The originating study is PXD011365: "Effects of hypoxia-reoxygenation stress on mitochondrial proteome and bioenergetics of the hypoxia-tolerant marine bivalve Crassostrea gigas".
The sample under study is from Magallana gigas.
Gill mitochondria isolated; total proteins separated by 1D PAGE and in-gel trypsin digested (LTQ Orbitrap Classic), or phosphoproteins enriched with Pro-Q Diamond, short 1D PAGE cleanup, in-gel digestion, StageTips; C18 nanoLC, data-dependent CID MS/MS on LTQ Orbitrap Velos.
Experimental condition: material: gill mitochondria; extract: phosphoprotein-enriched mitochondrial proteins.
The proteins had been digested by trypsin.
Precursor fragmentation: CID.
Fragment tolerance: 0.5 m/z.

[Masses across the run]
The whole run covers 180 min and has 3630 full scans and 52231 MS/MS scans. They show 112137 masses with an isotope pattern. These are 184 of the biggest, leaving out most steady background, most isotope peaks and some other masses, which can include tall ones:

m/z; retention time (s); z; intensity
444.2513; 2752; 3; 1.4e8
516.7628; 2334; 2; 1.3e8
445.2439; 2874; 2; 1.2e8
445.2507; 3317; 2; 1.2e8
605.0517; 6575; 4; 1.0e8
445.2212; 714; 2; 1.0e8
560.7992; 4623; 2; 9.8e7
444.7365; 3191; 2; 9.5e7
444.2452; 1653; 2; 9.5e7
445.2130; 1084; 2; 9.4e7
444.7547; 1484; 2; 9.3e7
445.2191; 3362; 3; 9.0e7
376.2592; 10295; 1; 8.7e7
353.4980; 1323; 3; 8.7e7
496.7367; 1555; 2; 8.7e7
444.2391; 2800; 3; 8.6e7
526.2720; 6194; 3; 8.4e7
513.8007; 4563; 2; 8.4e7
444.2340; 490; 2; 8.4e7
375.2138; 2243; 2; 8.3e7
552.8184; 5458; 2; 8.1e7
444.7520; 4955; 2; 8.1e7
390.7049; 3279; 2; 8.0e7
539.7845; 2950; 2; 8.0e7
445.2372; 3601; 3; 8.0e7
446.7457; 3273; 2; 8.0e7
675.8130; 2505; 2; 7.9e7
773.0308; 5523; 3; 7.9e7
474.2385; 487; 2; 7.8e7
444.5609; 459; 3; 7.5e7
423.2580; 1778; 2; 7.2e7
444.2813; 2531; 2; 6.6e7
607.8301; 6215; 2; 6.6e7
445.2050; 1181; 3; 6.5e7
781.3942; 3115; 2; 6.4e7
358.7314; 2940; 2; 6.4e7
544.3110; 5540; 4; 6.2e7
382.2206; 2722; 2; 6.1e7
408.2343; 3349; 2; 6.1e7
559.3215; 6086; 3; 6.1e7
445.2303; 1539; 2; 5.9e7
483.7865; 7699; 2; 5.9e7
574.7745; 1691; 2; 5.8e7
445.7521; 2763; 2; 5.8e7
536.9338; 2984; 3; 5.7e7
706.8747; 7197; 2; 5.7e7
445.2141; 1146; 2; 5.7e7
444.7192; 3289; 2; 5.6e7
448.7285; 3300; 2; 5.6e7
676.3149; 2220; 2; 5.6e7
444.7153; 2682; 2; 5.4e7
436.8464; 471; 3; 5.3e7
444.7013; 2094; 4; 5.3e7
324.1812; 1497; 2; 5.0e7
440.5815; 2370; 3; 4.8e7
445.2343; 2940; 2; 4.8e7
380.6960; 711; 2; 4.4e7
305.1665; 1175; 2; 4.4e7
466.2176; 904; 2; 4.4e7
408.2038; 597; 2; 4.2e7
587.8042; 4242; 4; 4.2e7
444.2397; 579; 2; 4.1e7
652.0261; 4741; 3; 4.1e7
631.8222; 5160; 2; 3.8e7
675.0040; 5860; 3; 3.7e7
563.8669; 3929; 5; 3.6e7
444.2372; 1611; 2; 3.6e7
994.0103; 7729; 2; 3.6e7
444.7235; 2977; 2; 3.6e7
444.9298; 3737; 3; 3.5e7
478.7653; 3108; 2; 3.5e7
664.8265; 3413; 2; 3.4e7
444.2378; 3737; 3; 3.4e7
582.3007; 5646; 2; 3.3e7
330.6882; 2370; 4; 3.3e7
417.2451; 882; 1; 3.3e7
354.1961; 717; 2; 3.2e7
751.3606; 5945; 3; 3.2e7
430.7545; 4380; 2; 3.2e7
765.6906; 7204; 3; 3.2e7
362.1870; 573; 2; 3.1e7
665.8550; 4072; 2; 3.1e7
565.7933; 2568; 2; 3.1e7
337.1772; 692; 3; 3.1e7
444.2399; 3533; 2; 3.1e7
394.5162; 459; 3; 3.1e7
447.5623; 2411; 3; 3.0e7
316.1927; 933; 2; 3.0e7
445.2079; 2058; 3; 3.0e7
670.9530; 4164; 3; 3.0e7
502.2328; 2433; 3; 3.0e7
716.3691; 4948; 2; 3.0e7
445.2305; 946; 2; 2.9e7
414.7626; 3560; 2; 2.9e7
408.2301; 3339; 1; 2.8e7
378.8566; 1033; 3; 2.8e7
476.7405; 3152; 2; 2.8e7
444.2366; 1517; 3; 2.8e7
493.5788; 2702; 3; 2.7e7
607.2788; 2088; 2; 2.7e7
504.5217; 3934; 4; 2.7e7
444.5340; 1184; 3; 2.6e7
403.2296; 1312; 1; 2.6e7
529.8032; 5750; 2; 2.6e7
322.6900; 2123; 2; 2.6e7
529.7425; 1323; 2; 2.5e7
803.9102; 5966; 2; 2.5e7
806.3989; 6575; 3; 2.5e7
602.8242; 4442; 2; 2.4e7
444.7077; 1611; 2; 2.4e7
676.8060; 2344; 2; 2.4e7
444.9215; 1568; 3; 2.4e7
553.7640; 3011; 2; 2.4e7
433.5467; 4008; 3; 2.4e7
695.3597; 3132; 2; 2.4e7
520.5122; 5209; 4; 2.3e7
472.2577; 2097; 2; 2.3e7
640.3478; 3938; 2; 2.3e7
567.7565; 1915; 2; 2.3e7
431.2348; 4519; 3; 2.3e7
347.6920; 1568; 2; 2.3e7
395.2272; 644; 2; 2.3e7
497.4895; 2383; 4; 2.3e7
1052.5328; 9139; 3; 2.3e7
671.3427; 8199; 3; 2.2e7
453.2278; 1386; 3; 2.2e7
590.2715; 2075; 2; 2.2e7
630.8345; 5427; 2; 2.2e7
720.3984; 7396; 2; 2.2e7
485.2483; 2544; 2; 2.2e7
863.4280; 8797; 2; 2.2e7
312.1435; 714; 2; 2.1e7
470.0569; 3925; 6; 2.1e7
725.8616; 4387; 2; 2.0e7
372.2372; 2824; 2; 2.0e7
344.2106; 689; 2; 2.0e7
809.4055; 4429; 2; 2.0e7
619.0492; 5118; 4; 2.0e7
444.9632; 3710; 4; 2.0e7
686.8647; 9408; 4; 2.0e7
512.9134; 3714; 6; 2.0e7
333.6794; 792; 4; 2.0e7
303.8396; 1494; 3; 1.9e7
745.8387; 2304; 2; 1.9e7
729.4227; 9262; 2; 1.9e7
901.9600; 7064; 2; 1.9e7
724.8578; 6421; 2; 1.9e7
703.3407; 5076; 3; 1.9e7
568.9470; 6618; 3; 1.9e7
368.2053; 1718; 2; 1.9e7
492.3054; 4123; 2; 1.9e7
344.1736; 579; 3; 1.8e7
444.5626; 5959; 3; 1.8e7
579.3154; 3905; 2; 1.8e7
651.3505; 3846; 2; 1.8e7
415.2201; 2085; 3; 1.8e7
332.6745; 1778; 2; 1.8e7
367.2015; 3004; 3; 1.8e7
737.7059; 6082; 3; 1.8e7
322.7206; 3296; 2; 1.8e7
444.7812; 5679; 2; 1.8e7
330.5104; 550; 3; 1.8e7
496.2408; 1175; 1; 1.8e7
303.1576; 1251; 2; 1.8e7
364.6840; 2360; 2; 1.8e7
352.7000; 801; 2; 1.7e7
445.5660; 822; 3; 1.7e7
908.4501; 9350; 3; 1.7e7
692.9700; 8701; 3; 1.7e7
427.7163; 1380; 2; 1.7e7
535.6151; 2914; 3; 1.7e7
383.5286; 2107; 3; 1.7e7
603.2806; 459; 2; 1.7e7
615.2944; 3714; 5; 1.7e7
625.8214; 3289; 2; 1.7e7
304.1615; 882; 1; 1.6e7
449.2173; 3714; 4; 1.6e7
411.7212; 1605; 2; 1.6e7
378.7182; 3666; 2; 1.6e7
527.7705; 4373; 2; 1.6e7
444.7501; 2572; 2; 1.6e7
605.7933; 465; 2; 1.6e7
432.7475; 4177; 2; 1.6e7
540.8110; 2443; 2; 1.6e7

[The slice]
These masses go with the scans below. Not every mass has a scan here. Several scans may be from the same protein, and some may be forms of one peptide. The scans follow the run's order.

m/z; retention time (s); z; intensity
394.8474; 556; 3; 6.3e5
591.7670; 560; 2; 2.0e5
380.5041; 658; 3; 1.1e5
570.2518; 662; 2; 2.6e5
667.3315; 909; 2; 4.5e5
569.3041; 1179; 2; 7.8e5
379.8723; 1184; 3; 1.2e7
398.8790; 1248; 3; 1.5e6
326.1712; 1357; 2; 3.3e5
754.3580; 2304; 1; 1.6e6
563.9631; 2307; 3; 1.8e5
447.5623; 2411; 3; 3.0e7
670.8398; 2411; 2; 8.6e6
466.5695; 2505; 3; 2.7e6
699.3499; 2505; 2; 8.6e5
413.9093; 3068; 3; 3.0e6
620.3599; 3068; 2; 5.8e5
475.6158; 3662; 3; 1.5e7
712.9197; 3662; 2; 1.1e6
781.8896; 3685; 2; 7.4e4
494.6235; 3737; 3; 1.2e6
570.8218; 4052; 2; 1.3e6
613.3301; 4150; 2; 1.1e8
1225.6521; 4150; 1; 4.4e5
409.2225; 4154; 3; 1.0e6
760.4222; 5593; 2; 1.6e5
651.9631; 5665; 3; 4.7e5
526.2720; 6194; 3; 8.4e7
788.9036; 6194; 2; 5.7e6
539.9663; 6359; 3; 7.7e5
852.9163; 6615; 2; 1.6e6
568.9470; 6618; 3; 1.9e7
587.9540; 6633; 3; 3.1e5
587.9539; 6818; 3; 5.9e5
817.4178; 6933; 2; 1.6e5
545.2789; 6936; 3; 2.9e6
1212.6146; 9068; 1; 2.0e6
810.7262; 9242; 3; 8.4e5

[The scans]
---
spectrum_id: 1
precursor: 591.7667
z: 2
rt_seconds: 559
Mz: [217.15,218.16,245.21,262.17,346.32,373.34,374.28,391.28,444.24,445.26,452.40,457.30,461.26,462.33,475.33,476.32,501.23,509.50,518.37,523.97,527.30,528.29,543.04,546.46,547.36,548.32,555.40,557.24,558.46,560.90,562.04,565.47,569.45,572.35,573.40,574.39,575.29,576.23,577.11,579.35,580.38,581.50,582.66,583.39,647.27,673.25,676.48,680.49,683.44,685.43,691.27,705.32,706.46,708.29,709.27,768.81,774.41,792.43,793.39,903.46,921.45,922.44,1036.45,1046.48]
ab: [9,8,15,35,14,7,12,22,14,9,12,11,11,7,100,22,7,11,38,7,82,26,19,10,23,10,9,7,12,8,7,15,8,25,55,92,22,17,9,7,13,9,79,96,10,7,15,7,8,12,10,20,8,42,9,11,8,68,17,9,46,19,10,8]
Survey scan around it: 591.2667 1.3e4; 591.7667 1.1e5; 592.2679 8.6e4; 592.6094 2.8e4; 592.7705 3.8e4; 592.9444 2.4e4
Match: FNESDN[Deamidated]EKAK
Conf.: 99%
From: ATP synthase subunit alpha (CGI_10024501, K1R6Z7, Magallana gigas)
Fragment assignments:
y2 218.16
y3 346.32
y4 475.33
y6 705.32
y7 792.43
y8 921.45
y9^2 518.37
b2 262.17
b3 391.28
b6 708.29
b9 1036.45
y4-18 457.30
y5-18 572.35
y7-18 774.41
y8-18 903.46
b2-17 245.21
b3-18 373.34
b4-17 461.26
b6-17 691.27
parent-18^2 582.66
y4 iso1 476.32
y6 iso1 706.46
b6 iso1 709.27
y7 iso1 793.39
y8 iso1 922.44

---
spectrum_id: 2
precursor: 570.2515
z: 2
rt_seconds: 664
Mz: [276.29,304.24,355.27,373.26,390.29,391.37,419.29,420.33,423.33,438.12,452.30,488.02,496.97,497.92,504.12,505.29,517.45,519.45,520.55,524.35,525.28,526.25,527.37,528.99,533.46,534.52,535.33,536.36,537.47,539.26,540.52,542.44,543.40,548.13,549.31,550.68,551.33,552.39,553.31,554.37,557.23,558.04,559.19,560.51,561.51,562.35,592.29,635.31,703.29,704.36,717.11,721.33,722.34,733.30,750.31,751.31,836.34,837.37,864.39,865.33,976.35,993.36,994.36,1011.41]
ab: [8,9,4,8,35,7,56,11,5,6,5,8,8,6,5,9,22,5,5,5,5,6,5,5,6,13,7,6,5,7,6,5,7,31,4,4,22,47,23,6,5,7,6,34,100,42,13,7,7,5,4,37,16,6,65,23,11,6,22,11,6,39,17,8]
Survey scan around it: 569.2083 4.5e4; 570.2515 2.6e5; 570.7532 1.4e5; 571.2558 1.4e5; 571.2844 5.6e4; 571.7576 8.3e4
Match: RFN[Deamidated]ESDNEK
Conf.: 99%
From: ATP synthase subunit alpha (CGI_10024501, K1R6Z7, Magallana gigas)
Fragment assignments:
y3 390.29
y4 505.29
y5 592.29
y6 721.33
y7 836.34
b2 304.24
b3 419.29
b4 548.13
b5 635.31
b6 750.31
b7 864.39
b8 993.36
y3-17 373.26
y6-18 703.29
b6-17 733.30
b8-17 976.35
parent-18^2 561.51
b3 iso1 420.33
b4 iso1 549.31
y6 iso1 722.34
b6 iso1 751.31
y7 iso1 837.37
b7 iso1 865.33
b8 iso1 994.36

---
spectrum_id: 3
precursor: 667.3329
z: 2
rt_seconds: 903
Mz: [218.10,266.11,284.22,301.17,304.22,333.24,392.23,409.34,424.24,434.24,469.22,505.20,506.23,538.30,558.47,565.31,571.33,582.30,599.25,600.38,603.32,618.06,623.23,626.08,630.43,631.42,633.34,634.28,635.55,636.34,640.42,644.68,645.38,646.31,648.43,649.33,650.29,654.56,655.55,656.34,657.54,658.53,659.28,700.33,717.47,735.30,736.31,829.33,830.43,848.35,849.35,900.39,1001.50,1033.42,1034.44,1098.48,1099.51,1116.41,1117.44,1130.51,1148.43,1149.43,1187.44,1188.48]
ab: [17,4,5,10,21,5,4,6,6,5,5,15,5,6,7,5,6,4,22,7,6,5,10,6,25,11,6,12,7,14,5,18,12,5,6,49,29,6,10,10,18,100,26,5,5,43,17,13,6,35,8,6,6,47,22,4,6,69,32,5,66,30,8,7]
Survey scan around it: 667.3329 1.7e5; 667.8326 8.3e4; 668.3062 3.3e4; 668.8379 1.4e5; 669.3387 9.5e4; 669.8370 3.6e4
Match: [Carbamidomethyl]-KDGQITEATDAK
Conf.: 70%
From: ATP synthase subunit alpha (CGI_10024501, K1R6Z7, Magallana gigas), if the peptide is right
Fragment assignments:
y2 218.10
y3 333.24
y4 434.24
y5 505.20
y6 634.28
y7 735.30
y8 848.35
y10 1033.42
y11 1148.43
b2 301.17
b5 599.25
b6 700.33
b7 829.33
b8 900.39
b9 1001.50
b10 1116.41
b11 1187.44
y11-18 1130.51
b4-17 469.22
b5-17 582.30
b10-18 1098.48
b10-17 1099.51
a5 571.33
parent-18^2 658.53
parent-17^2 659.28
y5 iso1 506.23
b5 iso1 600.38
y7 iso1 736.31
y8 iso1 849.35
y10 iso1 1034.44
b10 iso1 1117.44
y11 iso1 1149.43

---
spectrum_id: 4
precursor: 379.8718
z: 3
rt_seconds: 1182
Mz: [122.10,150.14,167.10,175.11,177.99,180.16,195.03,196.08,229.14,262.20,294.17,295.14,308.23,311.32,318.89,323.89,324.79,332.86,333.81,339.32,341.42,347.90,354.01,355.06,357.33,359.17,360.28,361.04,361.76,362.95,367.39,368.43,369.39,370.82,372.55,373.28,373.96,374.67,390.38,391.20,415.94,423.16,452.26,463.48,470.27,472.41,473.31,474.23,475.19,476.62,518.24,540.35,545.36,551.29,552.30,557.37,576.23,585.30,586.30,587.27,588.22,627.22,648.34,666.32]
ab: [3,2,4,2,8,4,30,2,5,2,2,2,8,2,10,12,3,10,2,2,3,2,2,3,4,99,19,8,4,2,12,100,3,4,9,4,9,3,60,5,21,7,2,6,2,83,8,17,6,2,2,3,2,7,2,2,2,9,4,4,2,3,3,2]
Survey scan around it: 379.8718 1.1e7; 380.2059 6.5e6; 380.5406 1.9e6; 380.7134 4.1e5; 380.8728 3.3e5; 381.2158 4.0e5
Match: GHLDKIDPSR
Conf.: 99%
From: ATP synthase subunit alpha (CGI_10024501, K1R6Z7, Magallana gigas)
Fragment assignments:
y1 175.11
y2 262.20
y3 359.17
y4 474.23
y5 587.27
y5^2 294.17
y7^2 415.94
y8^2 472.41
b2 195.03
b3 308.23
b4 423.16
b5 551.29
b6^2 332.86
b7^2 390.38
b6-18^2 323.89
a2 167.10
parent-18^3 373.96
y3 iso1 360.28
y4 iso1 475.19
b5 iso1 552.30
y5 iso1 588.22

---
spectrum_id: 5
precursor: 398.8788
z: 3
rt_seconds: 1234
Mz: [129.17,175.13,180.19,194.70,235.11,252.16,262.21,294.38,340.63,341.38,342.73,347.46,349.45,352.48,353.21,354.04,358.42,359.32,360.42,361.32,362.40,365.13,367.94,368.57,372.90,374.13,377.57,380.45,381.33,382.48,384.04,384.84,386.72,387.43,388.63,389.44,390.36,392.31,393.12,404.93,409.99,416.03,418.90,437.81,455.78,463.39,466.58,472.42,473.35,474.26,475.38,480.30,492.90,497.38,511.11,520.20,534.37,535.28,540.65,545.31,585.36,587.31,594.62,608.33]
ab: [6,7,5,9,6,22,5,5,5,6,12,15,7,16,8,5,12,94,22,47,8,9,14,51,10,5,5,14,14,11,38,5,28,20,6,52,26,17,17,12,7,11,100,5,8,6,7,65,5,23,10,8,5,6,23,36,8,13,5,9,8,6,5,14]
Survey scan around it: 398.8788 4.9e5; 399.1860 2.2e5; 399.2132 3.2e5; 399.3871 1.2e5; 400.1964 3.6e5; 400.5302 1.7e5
Relative to scan 4, this peptide measures about 57.02 Da heavier. Recurring here: scan 4's y1, y2, y3, y4, y5, y5^2, y7^2 and y8^2. Moved by the same mass, divided by the ion's charge: that scan's b2 to 252.16, b3 to 365.13, b4 to 480.30, b5 to 608.33, b6^2 to 361.32.
Match: [Carbamidomethyl]-GHLDKIDPSR
Conf.: 70%
Competing matches: GH[Carbamidomethyl]LDKIDPSR 15%
The peaks do not settle the modification site.
From: ATP synthase subunit alpha (CGI_10024501, K1R6Z7, Magallana gigas)
Fragment assignments under the best match:
y1 175.13
y2 262.21
y3 359.32
y4 474.26
y5 587.31
y5^2 294.38
y6^2 358.42
y7^2 416.03
y8^2 472.42
b2 252.16
b3 365.13
b4 480.30
b5 608.33
b6^2 361.32
b7^2 418.90
b9^2 511.11
y3 iso1 360.42
y4 iso1 475.38

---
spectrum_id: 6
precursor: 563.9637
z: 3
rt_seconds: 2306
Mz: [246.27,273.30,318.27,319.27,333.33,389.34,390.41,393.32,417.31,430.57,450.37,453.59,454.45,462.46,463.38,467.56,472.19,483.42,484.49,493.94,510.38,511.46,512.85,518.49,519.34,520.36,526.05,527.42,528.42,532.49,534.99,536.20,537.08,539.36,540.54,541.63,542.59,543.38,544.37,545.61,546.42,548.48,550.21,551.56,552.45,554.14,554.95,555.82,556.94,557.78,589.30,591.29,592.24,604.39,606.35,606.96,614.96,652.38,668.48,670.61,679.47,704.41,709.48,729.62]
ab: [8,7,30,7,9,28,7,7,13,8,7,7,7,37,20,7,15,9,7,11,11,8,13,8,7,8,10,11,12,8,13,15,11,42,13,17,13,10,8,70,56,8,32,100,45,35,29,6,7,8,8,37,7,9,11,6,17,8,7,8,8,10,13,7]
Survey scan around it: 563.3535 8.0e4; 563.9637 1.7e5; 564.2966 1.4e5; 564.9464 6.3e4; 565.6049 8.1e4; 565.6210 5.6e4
Match: KILGASSQSNLEETGR
Conf.: 98%
From: ATP synthase subunit alpha (CGI_10024501, K1R6Z7, Magallana gigas)
Fragment assignments:
y3 333.33
y4 462.46
y5 591.29
y6 704.41
y11^2 604.39
y13^2 668.48
b5 483.42
b8^2 393.32
b10^2 493.94
b11^2 550.21
b12^2 614.96
b13^2 679.47
y5 iso1 592.24

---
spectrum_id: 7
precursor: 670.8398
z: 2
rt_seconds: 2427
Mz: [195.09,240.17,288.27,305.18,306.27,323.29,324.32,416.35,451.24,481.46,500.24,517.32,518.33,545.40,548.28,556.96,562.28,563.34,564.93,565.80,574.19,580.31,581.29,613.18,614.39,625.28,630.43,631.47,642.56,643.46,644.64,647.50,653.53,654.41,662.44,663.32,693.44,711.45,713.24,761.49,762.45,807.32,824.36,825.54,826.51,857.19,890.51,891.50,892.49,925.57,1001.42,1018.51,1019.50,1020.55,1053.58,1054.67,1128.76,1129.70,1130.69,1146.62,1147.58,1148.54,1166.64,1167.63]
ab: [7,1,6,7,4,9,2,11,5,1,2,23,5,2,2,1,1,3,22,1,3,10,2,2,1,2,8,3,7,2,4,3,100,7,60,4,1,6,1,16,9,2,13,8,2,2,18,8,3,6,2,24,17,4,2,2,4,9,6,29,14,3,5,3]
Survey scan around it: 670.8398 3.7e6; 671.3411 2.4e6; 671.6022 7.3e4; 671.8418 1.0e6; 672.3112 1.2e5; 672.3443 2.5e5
Match: GHQQEMLTQIR
Conf.: 99%
From: ATP synthase subunit alpha (CGI_10024501, K1R6Z7, Magallana gigas)
Fragment assignments:
y2 288.27
y3 416.35
y4 517.32
y5 630.43
y6 761.49
y7 890.51
y8 1018.51
y9 1146.62
y10^2 642.56
b2 195.09
b3 323.29
b4 451.24
b5 580.31
b6 711.45
b7 824.36
b8 925.57
b10 1166.64
y4-17 500.24
y9-18 1128.76
y9-18^2 564.93
b3-18 305.18
b5-18 562.28
b5-17 563.34
y4 iso1 518.33
b5 iso1 581.29
y5 iso1 631.47
y6 iso1 762.45
b7 iso1 825.54
y7 iso1 891.50
y8 iso1 1019.50
y9 iso1 1147.58
b10 iso1 1167.63

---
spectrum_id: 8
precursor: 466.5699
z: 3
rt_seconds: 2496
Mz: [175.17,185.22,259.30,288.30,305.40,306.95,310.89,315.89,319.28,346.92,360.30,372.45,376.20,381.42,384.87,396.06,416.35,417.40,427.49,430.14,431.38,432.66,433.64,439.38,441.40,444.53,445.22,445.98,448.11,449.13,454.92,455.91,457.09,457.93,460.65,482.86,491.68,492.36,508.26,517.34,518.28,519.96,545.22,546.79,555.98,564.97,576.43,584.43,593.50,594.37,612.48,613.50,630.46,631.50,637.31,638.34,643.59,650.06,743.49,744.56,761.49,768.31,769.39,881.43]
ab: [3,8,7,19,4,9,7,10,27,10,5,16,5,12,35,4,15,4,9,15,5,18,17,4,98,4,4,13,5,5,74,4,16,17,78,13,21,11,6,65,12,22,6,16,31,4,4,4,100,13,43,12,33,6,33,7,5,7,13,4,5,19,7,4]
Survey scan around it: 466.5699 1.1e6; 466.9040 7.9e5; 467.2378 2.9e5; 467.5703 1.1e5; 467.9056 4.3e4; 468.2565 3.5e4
Match: [Carbamidomethyl]-GHQQEMLTQIR
Conf.: 45%
Competing matches: GH[Carbamidomethyl]QQEMLTQIR 20%
The peaks do not settle the modification site.
From: ATP synthase subunit alpha (CGI_10024501, K1R6Z7, Magallana gigas), if the peptide is right
Fragment assignments under the best match:
y1 175.17
y2 288.30
y3 416.35
y4 517.34
y4^2 259.30
y5 630.46
y5^2 315.89
y6 761.49
y6^2 381.42
y7^2 445.98
b4 508.26
b5 637.31
b5^2 319.28
b6 768.31
b6^2 384.87
b7 881.43
b7^2 441.40
b8^2 491.68
b9^2 555.98
b10^2 612.48
y5-18^2 306.95
y6-18 743.49
y6-18^2 372.45
b8-18^2 482.86
b9-18^2 546.79
parent-18^3 460.65
y3 iso1 417.40
y4 iso1 518.28
y5 iso1 631.50
b5 iso1 638.34
y6-18 iso1 744.56
b6 iso1 769.39

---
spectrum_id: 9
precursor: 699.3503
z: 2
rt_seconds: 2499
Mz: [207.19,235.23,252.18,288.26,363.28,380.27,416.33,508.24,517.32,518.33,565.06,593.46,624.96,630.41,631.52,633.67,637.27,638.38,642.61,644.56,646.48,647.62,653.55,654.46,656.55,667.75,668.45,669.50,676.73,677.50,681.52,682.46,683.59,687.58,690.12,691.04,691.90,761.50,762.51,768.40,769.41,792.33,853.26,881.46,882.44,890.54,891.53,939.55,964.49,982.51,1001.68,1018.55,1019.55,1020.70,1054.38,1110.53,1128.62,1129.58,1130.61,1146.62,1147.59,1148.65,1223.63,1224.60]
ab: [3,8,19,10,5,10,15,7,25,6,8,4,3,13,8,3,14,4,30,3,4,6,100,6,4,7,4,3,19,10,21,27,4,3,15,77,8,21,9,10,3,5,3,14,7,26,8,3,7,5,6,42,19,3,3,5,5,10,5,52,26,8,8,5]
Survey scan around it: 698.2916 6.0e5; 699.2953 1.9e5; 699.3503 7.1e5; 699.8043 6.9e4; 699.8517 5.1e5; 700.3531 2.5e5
Relative to scan 7, this peptide measures about 57.02 Da heavier. Shared peaks include scan 7's y3, y4, y5, y6, y7, y8, y9 and y10^2. Shifted by that mass: that scan's b2 to 252.18, b3 to 380.27, b4 to 508.24, b5 to 637.27, b6 to 768.40.
Match: [Carbamidomethyl]-GHQQEMLTQIR
Conf.: 65%
Competing matches: GH[Carbamidomethyl]QQEMLTQIR 20%
The peaks do not settle the modification site.
From: ATP synthase subunit alpha (CGI_10024501, K1R6Z7, Magallana gigas), if the peptide is right
Fragment assignments under the best match:
y2 288.26
y3 416.33
y4 517.32
y5 630.41
y6 761.50
y7 890.54
y8 1018.55
y9 1146.62
y10^2 642.61
b2 252.18
b3 380.27
b4 508.24
b5 637.27
b6 768.40
b7 881.46
b8 982.51
b9 1110.53
b10 1223.63
y9-18 1128.62
y9-17 1129.58
b3-17 363.28
b8-18 964.49
y4 iso1 518.33
b5 iso1 638.38
y6 iso1 762.51
b6 iso1 769.41
b7 iso1 882.44
y7 iso1 891.53
y8 iso1 1019.55
y9-17 iso1 1130.61
y9 iso1 1147.59
b10 iso1 1224.60

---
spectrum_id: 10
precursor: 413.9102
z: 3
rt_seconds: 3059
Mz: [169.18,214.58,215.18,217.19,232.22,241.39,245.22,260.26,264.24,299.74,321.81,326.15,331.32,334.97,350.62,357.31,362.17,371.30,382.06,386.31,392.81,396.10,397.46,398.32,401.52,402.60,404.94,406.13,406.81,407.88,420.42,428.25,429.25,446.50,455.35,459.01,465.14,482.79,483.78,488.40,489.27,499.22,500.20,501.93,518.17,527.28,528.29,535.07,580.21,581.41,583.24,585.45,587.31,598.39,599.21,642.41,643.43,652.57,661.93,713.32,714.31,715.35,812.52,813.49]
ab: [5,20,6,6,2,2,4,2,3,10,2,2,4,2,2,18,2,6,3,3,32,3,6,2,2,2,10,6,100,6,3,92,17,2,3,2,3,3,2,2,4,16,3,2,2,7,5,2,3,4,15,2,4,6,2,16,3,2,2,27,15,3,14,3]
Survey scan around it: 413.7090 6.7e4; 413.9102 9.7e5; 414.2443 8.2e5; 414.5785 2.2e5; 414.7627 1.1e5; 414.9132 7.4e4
Match: RTGAIVDVPVGR
Conf.: 99%
From: ATP synthase subunit alpha (CGI_10024501, K1R6Z7, Magallana gigas)
Fragment assignments:
y2 232.22
y3 331.32
y4 428.25
y4^2 214.58
y5 527.28
y6 642.41
y6^2 321.81
y7^2 371.30
b4 386.31
b5 499.22
b6 598.39
b6^2 299.74
b7 713.32
b7^2 357.31
b8 812.52
b8^2 406.81
y4 iso1 429.25
b5 iso1 500.20
b6 iso1 599.21
y6 iso1 643.43
b7 iso1 714.31
b8 iso1 813.49

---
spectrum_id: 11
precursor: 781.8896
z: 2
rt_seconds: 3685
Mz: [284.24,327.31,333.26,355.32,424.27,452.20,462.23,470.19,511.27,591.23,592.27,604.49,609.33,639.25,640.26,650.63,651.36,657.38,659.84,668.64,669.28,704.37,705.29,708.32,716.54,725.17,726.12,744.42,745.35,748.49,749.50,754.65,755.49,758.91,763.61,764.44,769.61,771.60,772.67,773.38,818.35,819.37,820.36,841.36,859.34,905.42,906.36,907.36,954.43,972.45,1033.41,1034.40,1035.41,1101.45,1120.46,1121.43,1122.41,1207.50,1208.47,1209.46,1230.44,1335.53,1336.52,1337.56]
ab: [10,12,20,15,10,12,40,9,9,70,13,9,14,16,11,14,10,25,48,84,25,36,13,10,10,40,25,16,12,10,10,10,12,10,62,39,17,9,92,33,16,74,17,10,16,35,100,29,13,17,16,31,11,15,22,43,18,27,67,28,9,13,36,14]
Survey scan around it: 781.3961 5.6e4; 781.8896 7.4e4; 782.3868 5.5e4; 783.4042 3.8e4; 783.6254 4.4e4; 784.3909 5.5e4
Compared with scan 6, this peptide measures about 127.10 Da lighter. Recurring here: scan 6's y3, y4, y5, y6 and y13^2.
Match: ILGASSQSN[Deamidated]LEETGR
Conf.: 99%
From: ATP synthase subunit alpha (CGI_10024501, K1R6Z7, Magallana gigas)
Fragment assignments:
y3 333.26
y4 462.23
y5 591.23
y6 704.37
y7 819.37
y8 906.36
y9 1034.40
y10 1121.43
y11 1208.47
y13 1336.52
y13^2 668.64
y14^2 725.17
b3 284.24
b4 355.32
b7 657.38
b8 744.42
b9 859.34
b10 972.45
b11 1101.45
b12 1230.44
b5-18 424.27
b6-18 511.27
b7-18 639.25
b9-18 841.36
b10-18 954.43
parent-18^2 772.67
y5 iso1 592.27
y6 iso1 705.29
y7 iso1 820.36
y8 iso1 907.36
y9 iso1 1035.41
y10 iso1 1122.41
y11 iso1 1209.46
y13 iso1 1337.56

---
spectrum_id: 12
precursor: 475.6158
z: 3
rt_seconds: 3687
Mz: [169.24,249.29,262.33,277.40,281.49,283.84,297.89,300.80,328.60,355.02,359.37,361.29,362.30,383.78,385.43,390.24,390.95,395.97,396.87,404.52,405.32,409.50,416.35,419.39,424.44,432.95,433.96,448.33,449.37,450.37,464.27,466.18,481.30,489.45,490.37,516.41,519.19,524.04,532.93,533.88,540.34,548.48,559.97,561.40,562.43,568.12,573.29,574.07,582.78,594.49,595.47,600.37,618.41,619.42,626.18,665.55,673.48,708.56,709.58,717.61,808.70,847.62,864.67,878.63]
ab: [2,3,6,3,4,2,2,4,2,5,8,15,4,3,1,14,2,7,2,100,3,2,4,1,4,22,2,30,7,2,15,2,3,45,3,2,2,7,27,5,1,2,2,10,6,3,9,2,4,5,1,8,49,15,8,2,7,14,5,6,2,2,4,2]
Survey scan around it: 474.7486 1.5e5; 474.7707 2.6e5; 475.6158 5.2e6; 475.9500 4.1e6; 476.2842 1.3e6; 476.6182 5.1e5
Match: GVRPAINVGLSVSR
Conf.: 99%
From: ATP synthase subunit alpha (CGI_10024501, K1R6Z7, Magallana gigas)
Fragment assignments:
y2 262.33
y3 361.29
y4 448.33
y5 561.40
y6 618.41
y7 717.61
y7^2 359.37
y8^2 416.35
b5 481.30
b6 594.49
b7 708.56
b8^2 404.52
b9 864.67
b9^2 432.95
b10^2 489.45
b11^2 532.93
y6-18 600.37
b12-18^2 573.29
y3 iso1 362.30
y4 iso1 449.37
b6 iso1 595.47
y6 iso1 619.42
b7 iso1 709.58

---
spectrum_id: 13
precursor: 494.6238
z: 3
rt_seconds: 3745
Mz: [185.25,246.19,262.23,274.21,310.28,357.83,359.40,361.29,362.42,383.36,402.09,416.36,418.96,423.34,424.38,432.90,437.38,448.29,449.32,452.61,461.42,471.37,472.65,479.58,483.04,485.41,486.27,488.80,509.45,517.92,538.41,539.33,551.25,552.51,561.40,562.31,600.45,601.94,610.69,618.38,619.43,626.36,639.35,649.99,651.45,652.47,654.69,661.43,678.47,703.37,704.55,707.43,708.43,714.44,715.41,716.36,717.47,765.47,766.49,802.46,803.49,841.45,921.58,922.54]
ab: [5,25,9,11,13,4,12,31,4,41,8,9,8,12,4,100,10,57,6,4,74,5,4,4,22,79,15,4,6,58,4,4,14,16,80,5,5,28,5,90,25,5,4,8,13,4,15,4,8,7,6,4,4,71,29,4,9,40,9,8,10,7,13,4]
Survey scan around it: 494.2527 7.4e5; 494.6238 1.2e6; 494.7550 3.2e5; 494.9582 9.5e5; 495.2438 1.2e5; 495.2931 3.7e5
Compared with scan 12, this peptide measures about 57.02 Da heavier. Shared peaks include that scan's y2, y3, y4, y5, y6, y7, y7^2 and y8^2. Moved by the same mass, divided by the ion's charge: that scan's b5 to 538.41, b6 to 651.45, b7 to 765.47, b8^2 to 432.90, b9 to 921.58.
Match: [Carbamidomethyl]-GVRPAINVGLSVSR
Conf.: 60%
From: ATP synthase subunit alpha (CGI_10024501, K1R6Z7, Magallana gigas), if the peptide is right
Fragment assignments:
y2 262.23
y3 361.29
y4 448.29
y5 561.40
y6 618.38
y7 717.47
y7^2 359.40
y8^2 416.36
b5 538.41
b6 651.45
b7 765.47
b7^2 383.36
b8^2 432.90
b9 921.58
b9^2 461.42
b10^2 517.92
b13^2 654.69
y6-18 600.45
b11-18^2 552.51
b12-18^2 601.94
y3 iso1 362.42
y5 iso1 562.31
y6 iso1 619.43
b6 iso1 652.47
b7 iso1 766.49
b9 iso1 922.54

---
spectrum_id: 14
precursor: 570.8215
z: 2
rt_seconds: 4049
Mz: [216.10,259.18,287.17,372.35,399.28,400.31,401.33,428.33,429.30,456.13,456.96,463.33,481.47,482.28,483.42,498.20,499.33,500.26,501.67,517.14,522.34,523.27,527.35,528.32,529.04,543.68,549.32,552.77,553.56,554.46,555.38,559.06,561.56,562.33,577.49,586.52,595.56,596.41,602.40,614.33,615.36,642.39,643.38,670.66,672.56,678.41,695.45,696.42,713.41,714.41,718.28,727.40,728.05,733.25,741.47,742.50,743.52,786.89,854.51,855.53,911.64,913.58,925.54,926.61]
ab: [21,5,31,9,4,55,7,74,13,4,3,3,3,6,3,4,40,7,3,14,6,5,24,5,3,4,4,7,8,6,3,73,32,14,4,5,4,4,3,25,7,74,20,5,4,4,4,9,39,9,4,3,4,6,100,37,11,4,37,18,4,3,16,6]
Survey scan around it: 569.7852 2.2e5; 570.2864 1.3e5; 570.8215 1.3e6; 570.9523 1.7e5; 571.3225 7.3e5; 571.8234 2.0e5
Relative to scan 10, this peptide measures about 99.08 Da lighter. The peaks in common include scan 10's y4, y5 and y6. Shifted by that mass: scan 10's b4 to 287.17 (b3 here), b5 to 400.31 (b4 here), b6 to 499.33 (b5 here), b7 to 614.33 (b6 here), b8 to 713.41 (b7 here).
Match: [Carbamidomethyl]-TGAIVDVPVGR
Conf.: 70%
From: ATP synthase subunit alpha (CGI_10024501, K1R6Z7, Magallana gigas), if the peptide is right
Fragment assignments:
y4 428.33
y5 527.35
y6 642.39
y7 741.47
y8 854.51
y9 925.54
y9^2 463.33
b2 216.10
b3 287.17
b4 400.31
b5 499.33
b6 614.33
b7 713.41
b6-18 596.41
b7-18 695.45
b7-17 696.42
a3 259.18
a4 372.35
parent-18^2 561.56
b4 iso1 401.33
y4 iso1 429.30
b5 iso1 500.26
y5 iso1 528.32
b6 iso1 615.36
y6 iso1 643.38
b7 iso1 714.41
y7 iso1 742.50
y8 iso1 855.53
y9 iso1 926.61

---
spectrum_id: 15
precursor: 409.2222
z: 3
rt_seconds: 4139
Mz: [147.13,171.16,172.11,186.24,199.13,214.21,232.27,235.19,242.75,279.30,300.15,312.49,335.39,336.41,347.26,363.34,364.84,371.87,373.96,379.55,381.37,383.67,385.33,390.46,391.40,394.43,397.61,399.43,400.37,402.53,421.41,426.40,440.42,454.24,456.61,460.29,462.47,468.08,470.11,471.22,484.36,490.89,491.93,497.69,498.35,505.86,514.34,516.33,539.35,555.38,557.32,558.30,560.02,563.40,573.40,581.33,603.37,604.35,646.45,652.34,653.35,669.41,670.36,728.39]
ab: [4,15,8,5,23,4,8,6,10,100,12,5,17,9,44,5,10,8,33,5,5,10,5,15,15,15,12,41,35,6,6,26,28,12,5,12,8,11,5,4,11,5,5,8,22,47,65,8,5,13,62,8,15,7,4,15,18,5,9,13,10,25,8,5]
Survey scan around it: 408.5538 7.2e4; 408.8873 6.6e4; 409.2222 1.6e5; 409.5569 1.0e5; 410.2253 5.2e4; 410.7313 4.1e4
Match: VVDALGNPIDGR
Conf.: 99%
From: ATP synthase subunit alpha (CGI_10024501, K1R6Z7, Magallana gigas)
Fragment assignments:
y2 232.27
y3 347.26
y4 460.29
y5 557.32
y5^2 279.30
y7 728.39
y7^2 364.84
y8^2 421.41
y10^2 514.34
b2 199.13
b4 385.33
b5 498.35
b6 555.38
b7 669.41
b7^2 335.39
b8^2 383.67
b9^2 440.42
y2-18 214.21
y5-18 539.35
a2 171.16
y5 iso1 558.30
b7 iso1 670.36

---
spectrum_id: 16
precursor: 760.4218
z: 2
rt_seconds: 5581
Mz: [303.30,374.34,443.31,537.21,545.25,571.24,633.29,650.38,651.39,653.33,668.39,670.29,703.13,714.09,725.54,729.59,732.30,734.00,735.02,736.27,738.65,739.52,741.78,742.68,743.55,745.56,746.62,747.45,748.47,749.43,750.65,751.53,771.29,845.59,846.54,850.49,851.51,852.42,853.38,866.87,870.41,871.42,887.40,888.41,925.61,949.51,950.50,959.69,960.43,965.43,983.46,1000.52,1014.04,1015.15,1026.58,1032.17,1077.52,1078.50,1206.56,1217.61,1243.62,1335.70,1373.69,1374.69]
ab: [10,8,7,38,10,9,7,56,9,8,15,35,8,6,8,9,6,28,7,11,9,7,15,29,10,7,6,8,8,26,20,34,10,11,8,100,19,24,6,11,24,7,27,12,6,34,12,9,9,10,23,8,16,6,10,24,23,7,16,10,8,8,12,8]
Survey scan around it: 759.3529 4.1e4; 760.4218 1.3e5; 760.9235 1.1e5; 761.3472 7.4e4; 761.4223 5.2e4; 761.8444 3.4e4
Match: AIEEQVTVIYAGVK
Conf.: 99%
From: ATP synthase subunit alpha (CGI_10024501, K1R6Z7, Magallana gigas)
Fragment assignments:
y3 303.30
y4 374.34
y5 537.21
y6 650.38
y7 749.43
y8 850.49
y9 949.51
y10 1077.52
y11 1206.56
y12 1335.70
y12^2 668.39
b4 443.31
b5 571.24
b6 670.29
b7 771.29
b8 870.41
b9 983.46
b11 1217.61
b13 1373.69
y6-17 633.29
y7-17 732.30
b6-17 653.33
b8-18 852.42
b9-18 965.43
parent-18^2 751.53
y6 iso1 651.39
y8 iso1 851.51
b8 iso1 871.42
y9 iso1 950.50
y10 iso1 1078.50
b13 iso1 1374.69

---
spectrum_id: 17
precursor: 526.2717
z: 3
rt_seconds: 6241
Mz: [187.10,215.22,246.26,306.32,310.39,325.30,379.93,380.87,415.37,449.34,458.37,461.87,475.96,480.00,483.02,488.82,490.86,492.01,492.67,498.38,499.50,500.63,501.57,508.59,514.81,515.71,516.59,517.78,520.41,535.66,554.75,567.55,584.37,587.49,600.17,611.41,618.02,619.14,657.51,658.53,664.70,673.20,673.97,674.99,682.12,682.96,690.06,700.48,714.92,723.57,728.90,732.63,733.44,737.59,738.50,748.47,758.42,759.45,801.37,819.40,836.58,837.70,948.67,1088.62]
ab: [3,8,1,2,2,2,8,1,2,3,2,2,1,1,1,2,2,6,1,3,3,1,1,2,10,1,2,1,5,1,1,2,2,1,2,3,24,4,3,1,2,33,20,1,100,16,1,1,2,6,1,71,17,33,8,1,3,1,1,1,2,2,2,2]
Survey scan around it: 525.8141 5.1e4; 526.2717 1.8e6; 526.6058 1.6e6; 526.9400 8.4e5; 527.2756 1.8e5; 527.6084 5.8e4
Match: ITQFEAEFLDHVK
Conf.: 99%
From: ATP synthase subunit alpha (CGI_10024501, K1R6Z7, Magallana gigas)
Fragment assignments:
y4 498.38
y5 611.41
y5^2 306.32
y6 758.42
y6^2 379.93
y10^2 618.02
y11^2 682.12
y12^2 732.63
y12^3 488.82
b2 215.22
y12-18^2 723.57
b3-18 325.30
b11-18^2 657.51
a2 187.10
parent-18^3 520.41
y6 iso1 759.45

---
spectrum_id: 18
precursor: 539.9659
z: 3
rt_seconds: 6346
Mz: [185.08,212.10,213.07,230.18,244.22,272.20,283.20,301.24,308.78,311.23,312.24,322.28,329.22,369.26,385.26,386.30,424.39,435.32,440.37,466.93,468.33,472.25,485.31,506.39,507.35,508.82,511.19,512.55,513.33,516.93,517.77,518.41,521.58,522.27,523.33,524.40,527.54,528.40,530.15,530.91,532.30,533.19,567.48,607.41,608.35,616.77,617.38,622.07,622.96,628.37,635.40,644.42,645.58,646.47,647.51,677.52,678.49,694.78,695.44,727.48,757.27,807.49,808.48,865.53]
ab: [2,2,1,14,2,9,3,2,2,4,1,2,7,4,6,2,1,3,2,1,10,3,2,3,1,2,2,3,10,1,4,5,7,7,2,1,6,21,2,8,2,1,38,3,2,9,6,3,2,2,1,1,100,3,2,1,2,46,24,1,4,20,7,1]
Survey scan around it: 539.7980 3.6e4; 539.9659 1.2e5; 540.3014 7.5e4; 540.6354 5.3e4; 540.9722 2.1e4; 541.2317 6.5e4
Match: DNVGVVVFGN[Deamidated]DKLIK
Conf.: 60%
From: ATP synthase subunit alpha (CGI_10024501, K1R6Z7, Magallana gigas), if the peptide is right
Fragment assignments:
y10^2 567.48
y12^2 645.58
y13^2 694.78
b2 230.18
b3 329.22
b3-18 311.23
b4-17 369.26
y8^2 or b5-17 468.33
y11^2 or y5 616.77

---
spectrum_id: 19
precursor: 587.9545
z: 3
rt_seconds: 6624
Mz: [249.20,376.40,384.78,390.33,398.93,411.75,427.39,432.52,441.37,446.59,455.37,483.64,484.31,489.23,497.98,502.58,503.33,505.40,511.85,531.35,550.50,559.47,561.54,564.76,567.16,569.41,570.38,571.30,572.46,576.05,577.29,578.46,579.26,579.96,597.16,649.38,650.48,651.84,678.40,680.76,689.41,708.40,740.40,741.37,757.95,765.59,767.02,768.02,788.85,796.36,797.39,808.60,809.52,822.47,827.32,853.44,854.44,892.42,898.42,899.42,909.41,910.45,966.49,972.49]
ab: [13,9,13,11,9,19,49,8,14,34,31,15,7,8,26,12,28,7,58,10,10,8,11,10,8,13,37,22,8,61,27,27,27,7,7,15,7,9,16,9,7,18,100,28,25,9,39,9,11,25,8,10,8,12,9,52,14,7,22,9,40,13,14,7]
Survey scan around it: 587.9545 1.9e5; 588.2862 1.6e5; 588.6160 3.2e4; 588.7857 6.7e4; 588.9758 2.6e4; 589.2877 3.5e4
Match: DNGMH[Carbamidomethyl]ALIIYDDLSK
Conf.: 40%
Competing matches: DNGM[Carbamidomethyl]HALIIYDDLSK 25%
The peaks do not settle the modification site.
From: ATP synthase subunit alpha (CGI_10024501, K1R6Z7, Magallana gigas), if the peptide is right
Fragment assignments under the best match:
y5 577.29
y6 740.40
y7 853.44
y7^2 427.39
y8 966.49
y10^2 576.05
y13^2 767.02
b7 796.36
b7^2 398.93
b8 909.41
b8^2 455.37
b12^2 708.40
b14^2 808.60
b8-17 892.42
b9^2 or y13^3 511.85
y6 iso1 741.37
b7 iso1 797.39
y7 iso1 854.44
b8 iso1 910.45

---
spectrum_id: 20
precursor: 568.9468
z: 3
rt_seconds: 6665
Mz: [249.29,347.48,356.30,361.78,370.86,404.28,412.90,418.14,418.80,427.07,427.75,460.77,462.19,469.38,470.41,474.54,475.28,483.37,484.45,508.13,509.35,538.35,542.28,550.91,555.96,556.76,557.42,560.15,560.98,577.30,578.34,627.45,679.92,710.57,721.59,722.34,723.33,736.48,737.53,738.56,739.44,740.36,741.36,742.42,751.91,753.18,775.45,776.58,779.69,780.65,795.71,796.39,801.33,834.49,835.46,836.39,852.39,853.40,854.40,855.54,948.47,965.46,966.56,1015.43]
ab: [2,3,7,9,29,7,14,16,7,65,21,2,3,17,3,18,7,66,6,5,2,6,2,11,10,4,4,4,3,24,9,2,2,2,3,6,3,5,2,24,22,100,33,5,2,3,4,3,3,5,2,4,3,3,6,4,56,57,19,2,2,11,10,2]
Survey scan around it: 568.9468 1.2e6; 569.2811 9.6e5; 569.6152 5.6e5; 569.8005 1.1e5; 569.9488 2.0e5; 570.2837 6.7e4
Match: DNGMHALIIYDDLSK
Conf.: 99%
From: ATP synthase subunit alpha (CGI_10024501, K1R6Z7, Magallana gigas)
Fragment assignments:
y4 462.19
y5 577.30
y6 740.36
y7 853.40
y13^2 738.56
b4 418.14
b8 852.39
b9 965.46
b9^2 483.37
b12^2 679.92
b13^2 736.48
b10-18^2 555.96
b8^2 or y7^2 427.07
y5 iso1 578.34
y6 iso1 741.36
y7 iso1 854.40

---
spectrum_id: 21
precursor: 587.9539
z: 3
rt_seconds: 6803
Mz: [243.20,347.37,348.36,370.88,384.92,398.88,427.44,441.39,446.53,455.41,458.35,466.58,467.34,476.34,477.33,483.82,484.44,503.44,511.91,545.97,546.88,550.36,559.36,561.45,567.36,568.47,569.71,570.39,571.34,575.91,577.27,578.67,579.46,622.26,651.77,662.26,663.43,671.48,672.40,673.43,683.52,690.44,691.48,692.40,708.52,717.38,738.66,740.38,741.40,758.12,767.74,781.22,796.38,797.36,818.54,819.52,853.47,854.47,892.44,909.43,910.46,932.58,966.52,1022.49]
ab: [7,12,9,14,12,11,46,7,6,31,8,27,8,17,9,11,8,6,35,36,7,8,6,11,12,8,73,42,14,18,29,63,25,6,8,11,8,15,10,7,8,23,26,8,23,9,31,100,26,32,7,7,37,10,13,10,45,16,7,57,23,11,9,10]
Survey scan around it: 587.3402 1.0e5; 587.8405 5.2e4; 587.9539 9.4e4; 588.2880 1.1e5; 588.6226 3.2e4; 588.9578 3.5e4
Relative to scan 20, the neutral mass is about 57.02 Da heavier. Recurring here: that scan's y5, y6, y7 and y13^2. Moved by the same mass, divided by the ion's charge: scan 20's b8 to 909.43, b9 to 1022.49, b9^2 to 511.91, b12^2 to 708.52.
Match: [Carbamidomethyl]-DNGMHALIIYDDLSK
Conf.: 50%
Competing matches: DNGMH[Carbamidomethyl]ALIIYDDLSK 20%; D[Carbamidomethyl]NGMHALIIYDDLSK 10%; DNGM[Carbamidomethyl]HALIIYDDLSK 5%
The peaks do not settle the modification site.
From: ATP synthase subunit alpha (CGI_10024501, K1R6Z7, Magallana gigas)
Fragment assignments under the best match:
y3 347.37
y5 577.27
y6 740.38
y6^2 370.88
y7 853.47
y7^2 427.44
y8 966.52
y8^2 483.82
y10^2 575.91
y13^2 738.66
b7 796.38
b7^2 398.88
b8 909.43
b8^2 455.41
b9 1022.49
b9^2 511.91
b12^2 708.52
y5-18 559.36
b8-17 892.44
y6 iso1 741.40
b7 iso1 797.36
y7 iso1 854.47
b8 iso1 910.46

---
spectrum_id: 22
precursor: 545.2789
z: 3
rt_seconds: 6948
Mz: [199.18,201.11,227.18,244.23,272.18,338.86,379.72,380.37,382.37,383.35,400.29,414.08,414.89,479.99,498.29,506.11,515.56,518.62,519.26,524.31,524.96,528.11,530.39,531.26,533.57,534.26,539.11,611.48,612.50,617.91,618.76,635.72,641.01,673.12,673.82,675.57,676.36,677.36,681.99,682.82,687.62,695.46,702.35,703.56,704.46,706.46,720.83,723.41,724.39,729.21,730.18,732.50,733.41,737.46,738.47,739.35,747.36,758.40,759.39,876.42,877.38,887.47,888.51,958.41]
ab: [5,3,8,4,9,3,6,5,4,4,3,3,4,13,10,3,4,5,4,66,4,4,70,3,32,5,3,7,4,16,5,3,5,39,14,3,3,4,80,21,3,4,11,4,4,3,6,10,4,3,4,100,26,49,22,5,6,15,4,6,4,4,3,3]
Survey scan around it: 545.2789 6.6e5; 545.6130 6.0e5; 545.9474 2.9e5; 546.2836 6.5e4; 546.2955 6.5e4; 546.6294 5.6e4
Relative to scan 17, this peptide measures about 57.02 Da heavier. Shared peaks include that scan's y4, y5, y6, y6^2, y10^2, y11^2 and y12^2. Shifted by that mass: that scan's b2 to 272.18.
Match: [Carbamidomethyl]-ITQFEAEFLDHVK
Conf.: 85%
From: ATP synthase subunit alpha (CGI_10024501, K1R6Z7, Magallana gigas)
Fragment assignments:
y4 498.29
y5 611.48
y6 758.40
y6^2 379.72
y7 887.47
y8^2 479.99
y10^2 617.91
y11^2 681.99
y12^2 732.50
b2 272.18
b3 400.29
b6 747.36
b7 876.42
y12-18^2 723.41
a2 244.23
y6 iso1 759.39
b7 iso1 877.38

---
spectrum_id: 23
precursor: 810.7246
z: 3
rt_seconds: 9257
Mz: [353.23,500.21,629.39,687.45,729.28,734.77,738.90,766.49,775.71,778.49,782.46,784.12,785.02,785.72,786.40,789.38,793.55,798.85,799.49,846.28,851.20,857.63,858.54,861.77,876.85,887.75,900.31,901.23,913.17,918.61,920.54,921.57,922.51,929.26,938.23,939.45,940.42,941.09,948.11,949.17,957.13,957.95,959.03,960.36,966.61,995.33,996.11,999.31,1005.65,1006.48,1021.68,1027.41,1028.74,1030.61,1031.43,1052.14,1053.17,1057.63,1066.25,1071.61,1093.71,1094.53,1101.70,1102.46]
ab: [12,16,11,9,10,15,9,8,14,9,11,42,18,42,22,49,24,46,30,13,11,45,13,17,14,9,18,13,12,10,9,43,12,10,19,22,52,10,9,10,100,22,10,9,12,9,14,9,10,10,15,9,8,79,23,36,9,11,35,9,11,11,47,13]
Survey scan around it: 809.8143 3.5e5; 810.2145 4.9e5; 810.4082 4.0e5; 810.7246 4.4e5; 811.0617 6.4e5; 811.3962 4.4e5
Match: EVAAFAQFGSDLDQATQNLLNR with a sodium ion in place of a proton (+21.982 Da); the site is not settled
Conf.: 90%
From: ATP synthase subunit alpha (CGI_10024501, K1R6Z7, Magallana gigas)
Fragment assignments:
y5 629.39
y9 1057.63
y14^2 784.12
y15^2 857.63
y17^2 957.13
y18^2 1030.61
y19^2 1066.25
y20^2 1101.70
b13^2 687.45
b20^2 1071.61
b4-18 353.23
b5-18 500.21
y16^2 or b9 921.57

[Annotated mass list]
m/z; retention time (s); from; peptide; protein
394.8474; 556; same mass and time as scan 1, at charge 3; FNESDN[Deamidated]EKAK; ATP synthase subunit alpha (K1R6Z7)
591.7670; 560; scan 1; FNESDN[Deamidated]EKAK; ATP synthase subunit alpha (K1R6Z7)
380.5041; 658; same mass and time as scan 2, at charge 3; RFN[Deamidated]ESDNEK; ATP synthase subunit alpha (K1R6Z7)
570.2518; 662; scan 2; RFN[Deamidated]ESDNEK; ATP synthase subunit alpha (K1R6Z7)
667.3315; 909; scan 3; [Carbamidomethyl]-KDGQITEATDAK (uncertain); ATP synthase subunit alpha (K1R6Z7), if the peptide is right
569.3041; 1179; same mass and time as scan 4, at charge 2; GHLDKIDPSR; ATP synthase subunit alpha (K1R6Z7)
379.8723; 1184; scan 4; GHLDKIDPSR; ATP synthase subunit alpha (K1R6Z7)
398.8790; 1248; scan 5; [Carbamidomethyl]-GHLDKIDPSR (site uncertain); ATP synthase subunit alpha (K1R6Z7)
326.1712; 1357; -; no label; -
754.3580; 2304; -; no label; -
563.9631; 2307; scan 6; KILGASSQSNLEETGR; ATP synthase subunit alpha (K1R6Z7)
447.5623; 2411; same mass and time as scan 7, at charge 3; GHQQEMLTQIR; ATP synthase subunit alpha (K1R6Z7)
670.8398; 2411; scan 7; GHQQEMLTQIR; ATP synthase subunit alpha (K1R6Z7)
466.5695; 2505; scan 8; [Carbamidomethyl]-GHQQEMLTQIR (only a guess); ATP synthase subunit alpha (K1R6Z7), if the peptide is right
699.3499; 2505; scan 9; [Carbamidomethyl]-GHQQEMLTQIR (uncertain); ATP synthase subunit alpha (K1R6Z7), if the peptide is right
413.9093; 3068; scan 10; RTGAIVDVPVGR; ATP synthase subunit alpha (K1R6Z7)
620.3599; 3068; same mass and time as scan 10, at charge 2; RTGAIVDVPVGR; ATP synthase subunit alpha (K1R6Z7)
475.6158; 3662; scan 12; GVRPAINVGLSVSR; ATP synthase subunit alpha (K1R6Z7)
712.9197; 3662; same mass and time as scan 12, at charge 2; GVRPAINVGLSVSR; ATP synthase subunit alpha (K1R6Z7)
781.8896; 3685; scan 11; ILGASSQSN[Deamidated]LEETGR; ATP synthase subunit alpha (K1R6Z7)
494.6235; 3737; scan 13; [Carbamidomethyl]-GVRPAINVGLSVSR (uncertain); ATP synthase subunit alpha (K1R6Z7), if the peptide is right
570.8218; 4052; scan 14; [Carbamidomethyl]-TGAIVDVPVGR (uncertain); ATP synthase subunit alpha (K1R6Z7), if the peptide is right
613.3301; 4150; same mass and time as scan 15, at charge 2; VVDALGNPIDGR; ATP synthase subunit alpha (K1R6Z7)
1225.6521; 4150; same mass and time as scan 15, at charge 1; VVDALGNPIDGR; ATP synthase subunit alpha (K1R6Z7)
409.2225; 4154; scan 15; VVDALGNPIDGR; ATP synthase subunit alpha (K1R6Z7)
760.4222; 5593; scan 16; AIEEQVTVIYAGVK; ATP synthase subunit alpha (K1R6Z7)
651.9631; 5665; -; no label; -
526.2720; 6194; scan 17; ITQFEAEFLDHVK; ATP synthase subunit alpha (K1R6Z7)
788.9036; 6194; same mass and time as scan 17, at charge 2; ITQFEAEFLDHVK; ATP synthase subunit alpha (K1R6Z7)
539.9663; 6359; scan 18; DNVGVVVFGN[Deamidated]DKLIK (uncertain); ATP synthase subunit alpha (K1R6Z7), if the peptide is right
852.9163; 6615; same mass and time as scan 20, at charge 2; DNGMHALIIYDDLSK; ATP synthase subunit alpha (K1R6Z7)
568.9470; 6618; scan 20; DNGMHALIIYDDLSK; ATP synthase subunit alpha (K1R6Z7)
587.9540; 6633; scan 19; DNGMH[Carbamidomethyl]ALIIYDDLSK (only a guess); ATP synthase subunit alpha (K1R6Z7), if the peptide is right
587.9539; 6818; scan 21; [Carbamidomethyl]-DNGMHALIIYDDLSK (site uncertain); ATP synthase subunit alpha (K1R6Z7)
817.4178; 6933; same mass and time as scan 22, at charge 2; [Carbamidomethyl]-ITQFEAEFLDHVK; ATP synthase subunit alpha (K1R6Z7)
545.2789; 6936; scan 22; [Carbamidomethyl]-ITQFEAEFLDHVK; ATP synthase subunit alpha (K1R6Z7)
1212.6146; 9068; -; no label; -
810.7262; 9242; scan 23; EVAAFAQFGSDLDQATQNLLNR with a sodium ion in place of a proton (+21.982 Da) (unlocalised); ATP synthase subunit alpha (K1R6Z7)

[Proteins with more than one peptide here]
- Scans 1, 2, 4, 5, 6, 7, 10, 11, 12, 15, 16, 17, 20, 21, 22 and 23: 13 peptides of ATP synthase subunit alpha (CGI_10024501, K1R6Z7, Magallana gigas). These scans cover residues 58-73, 134-145, 151-162, 232-242, 303-317, 404-417, 443-464 and 481-528 of its 553 residues. Scans 3, 8, 9, 13, 14, 18 and 19 may belong here too.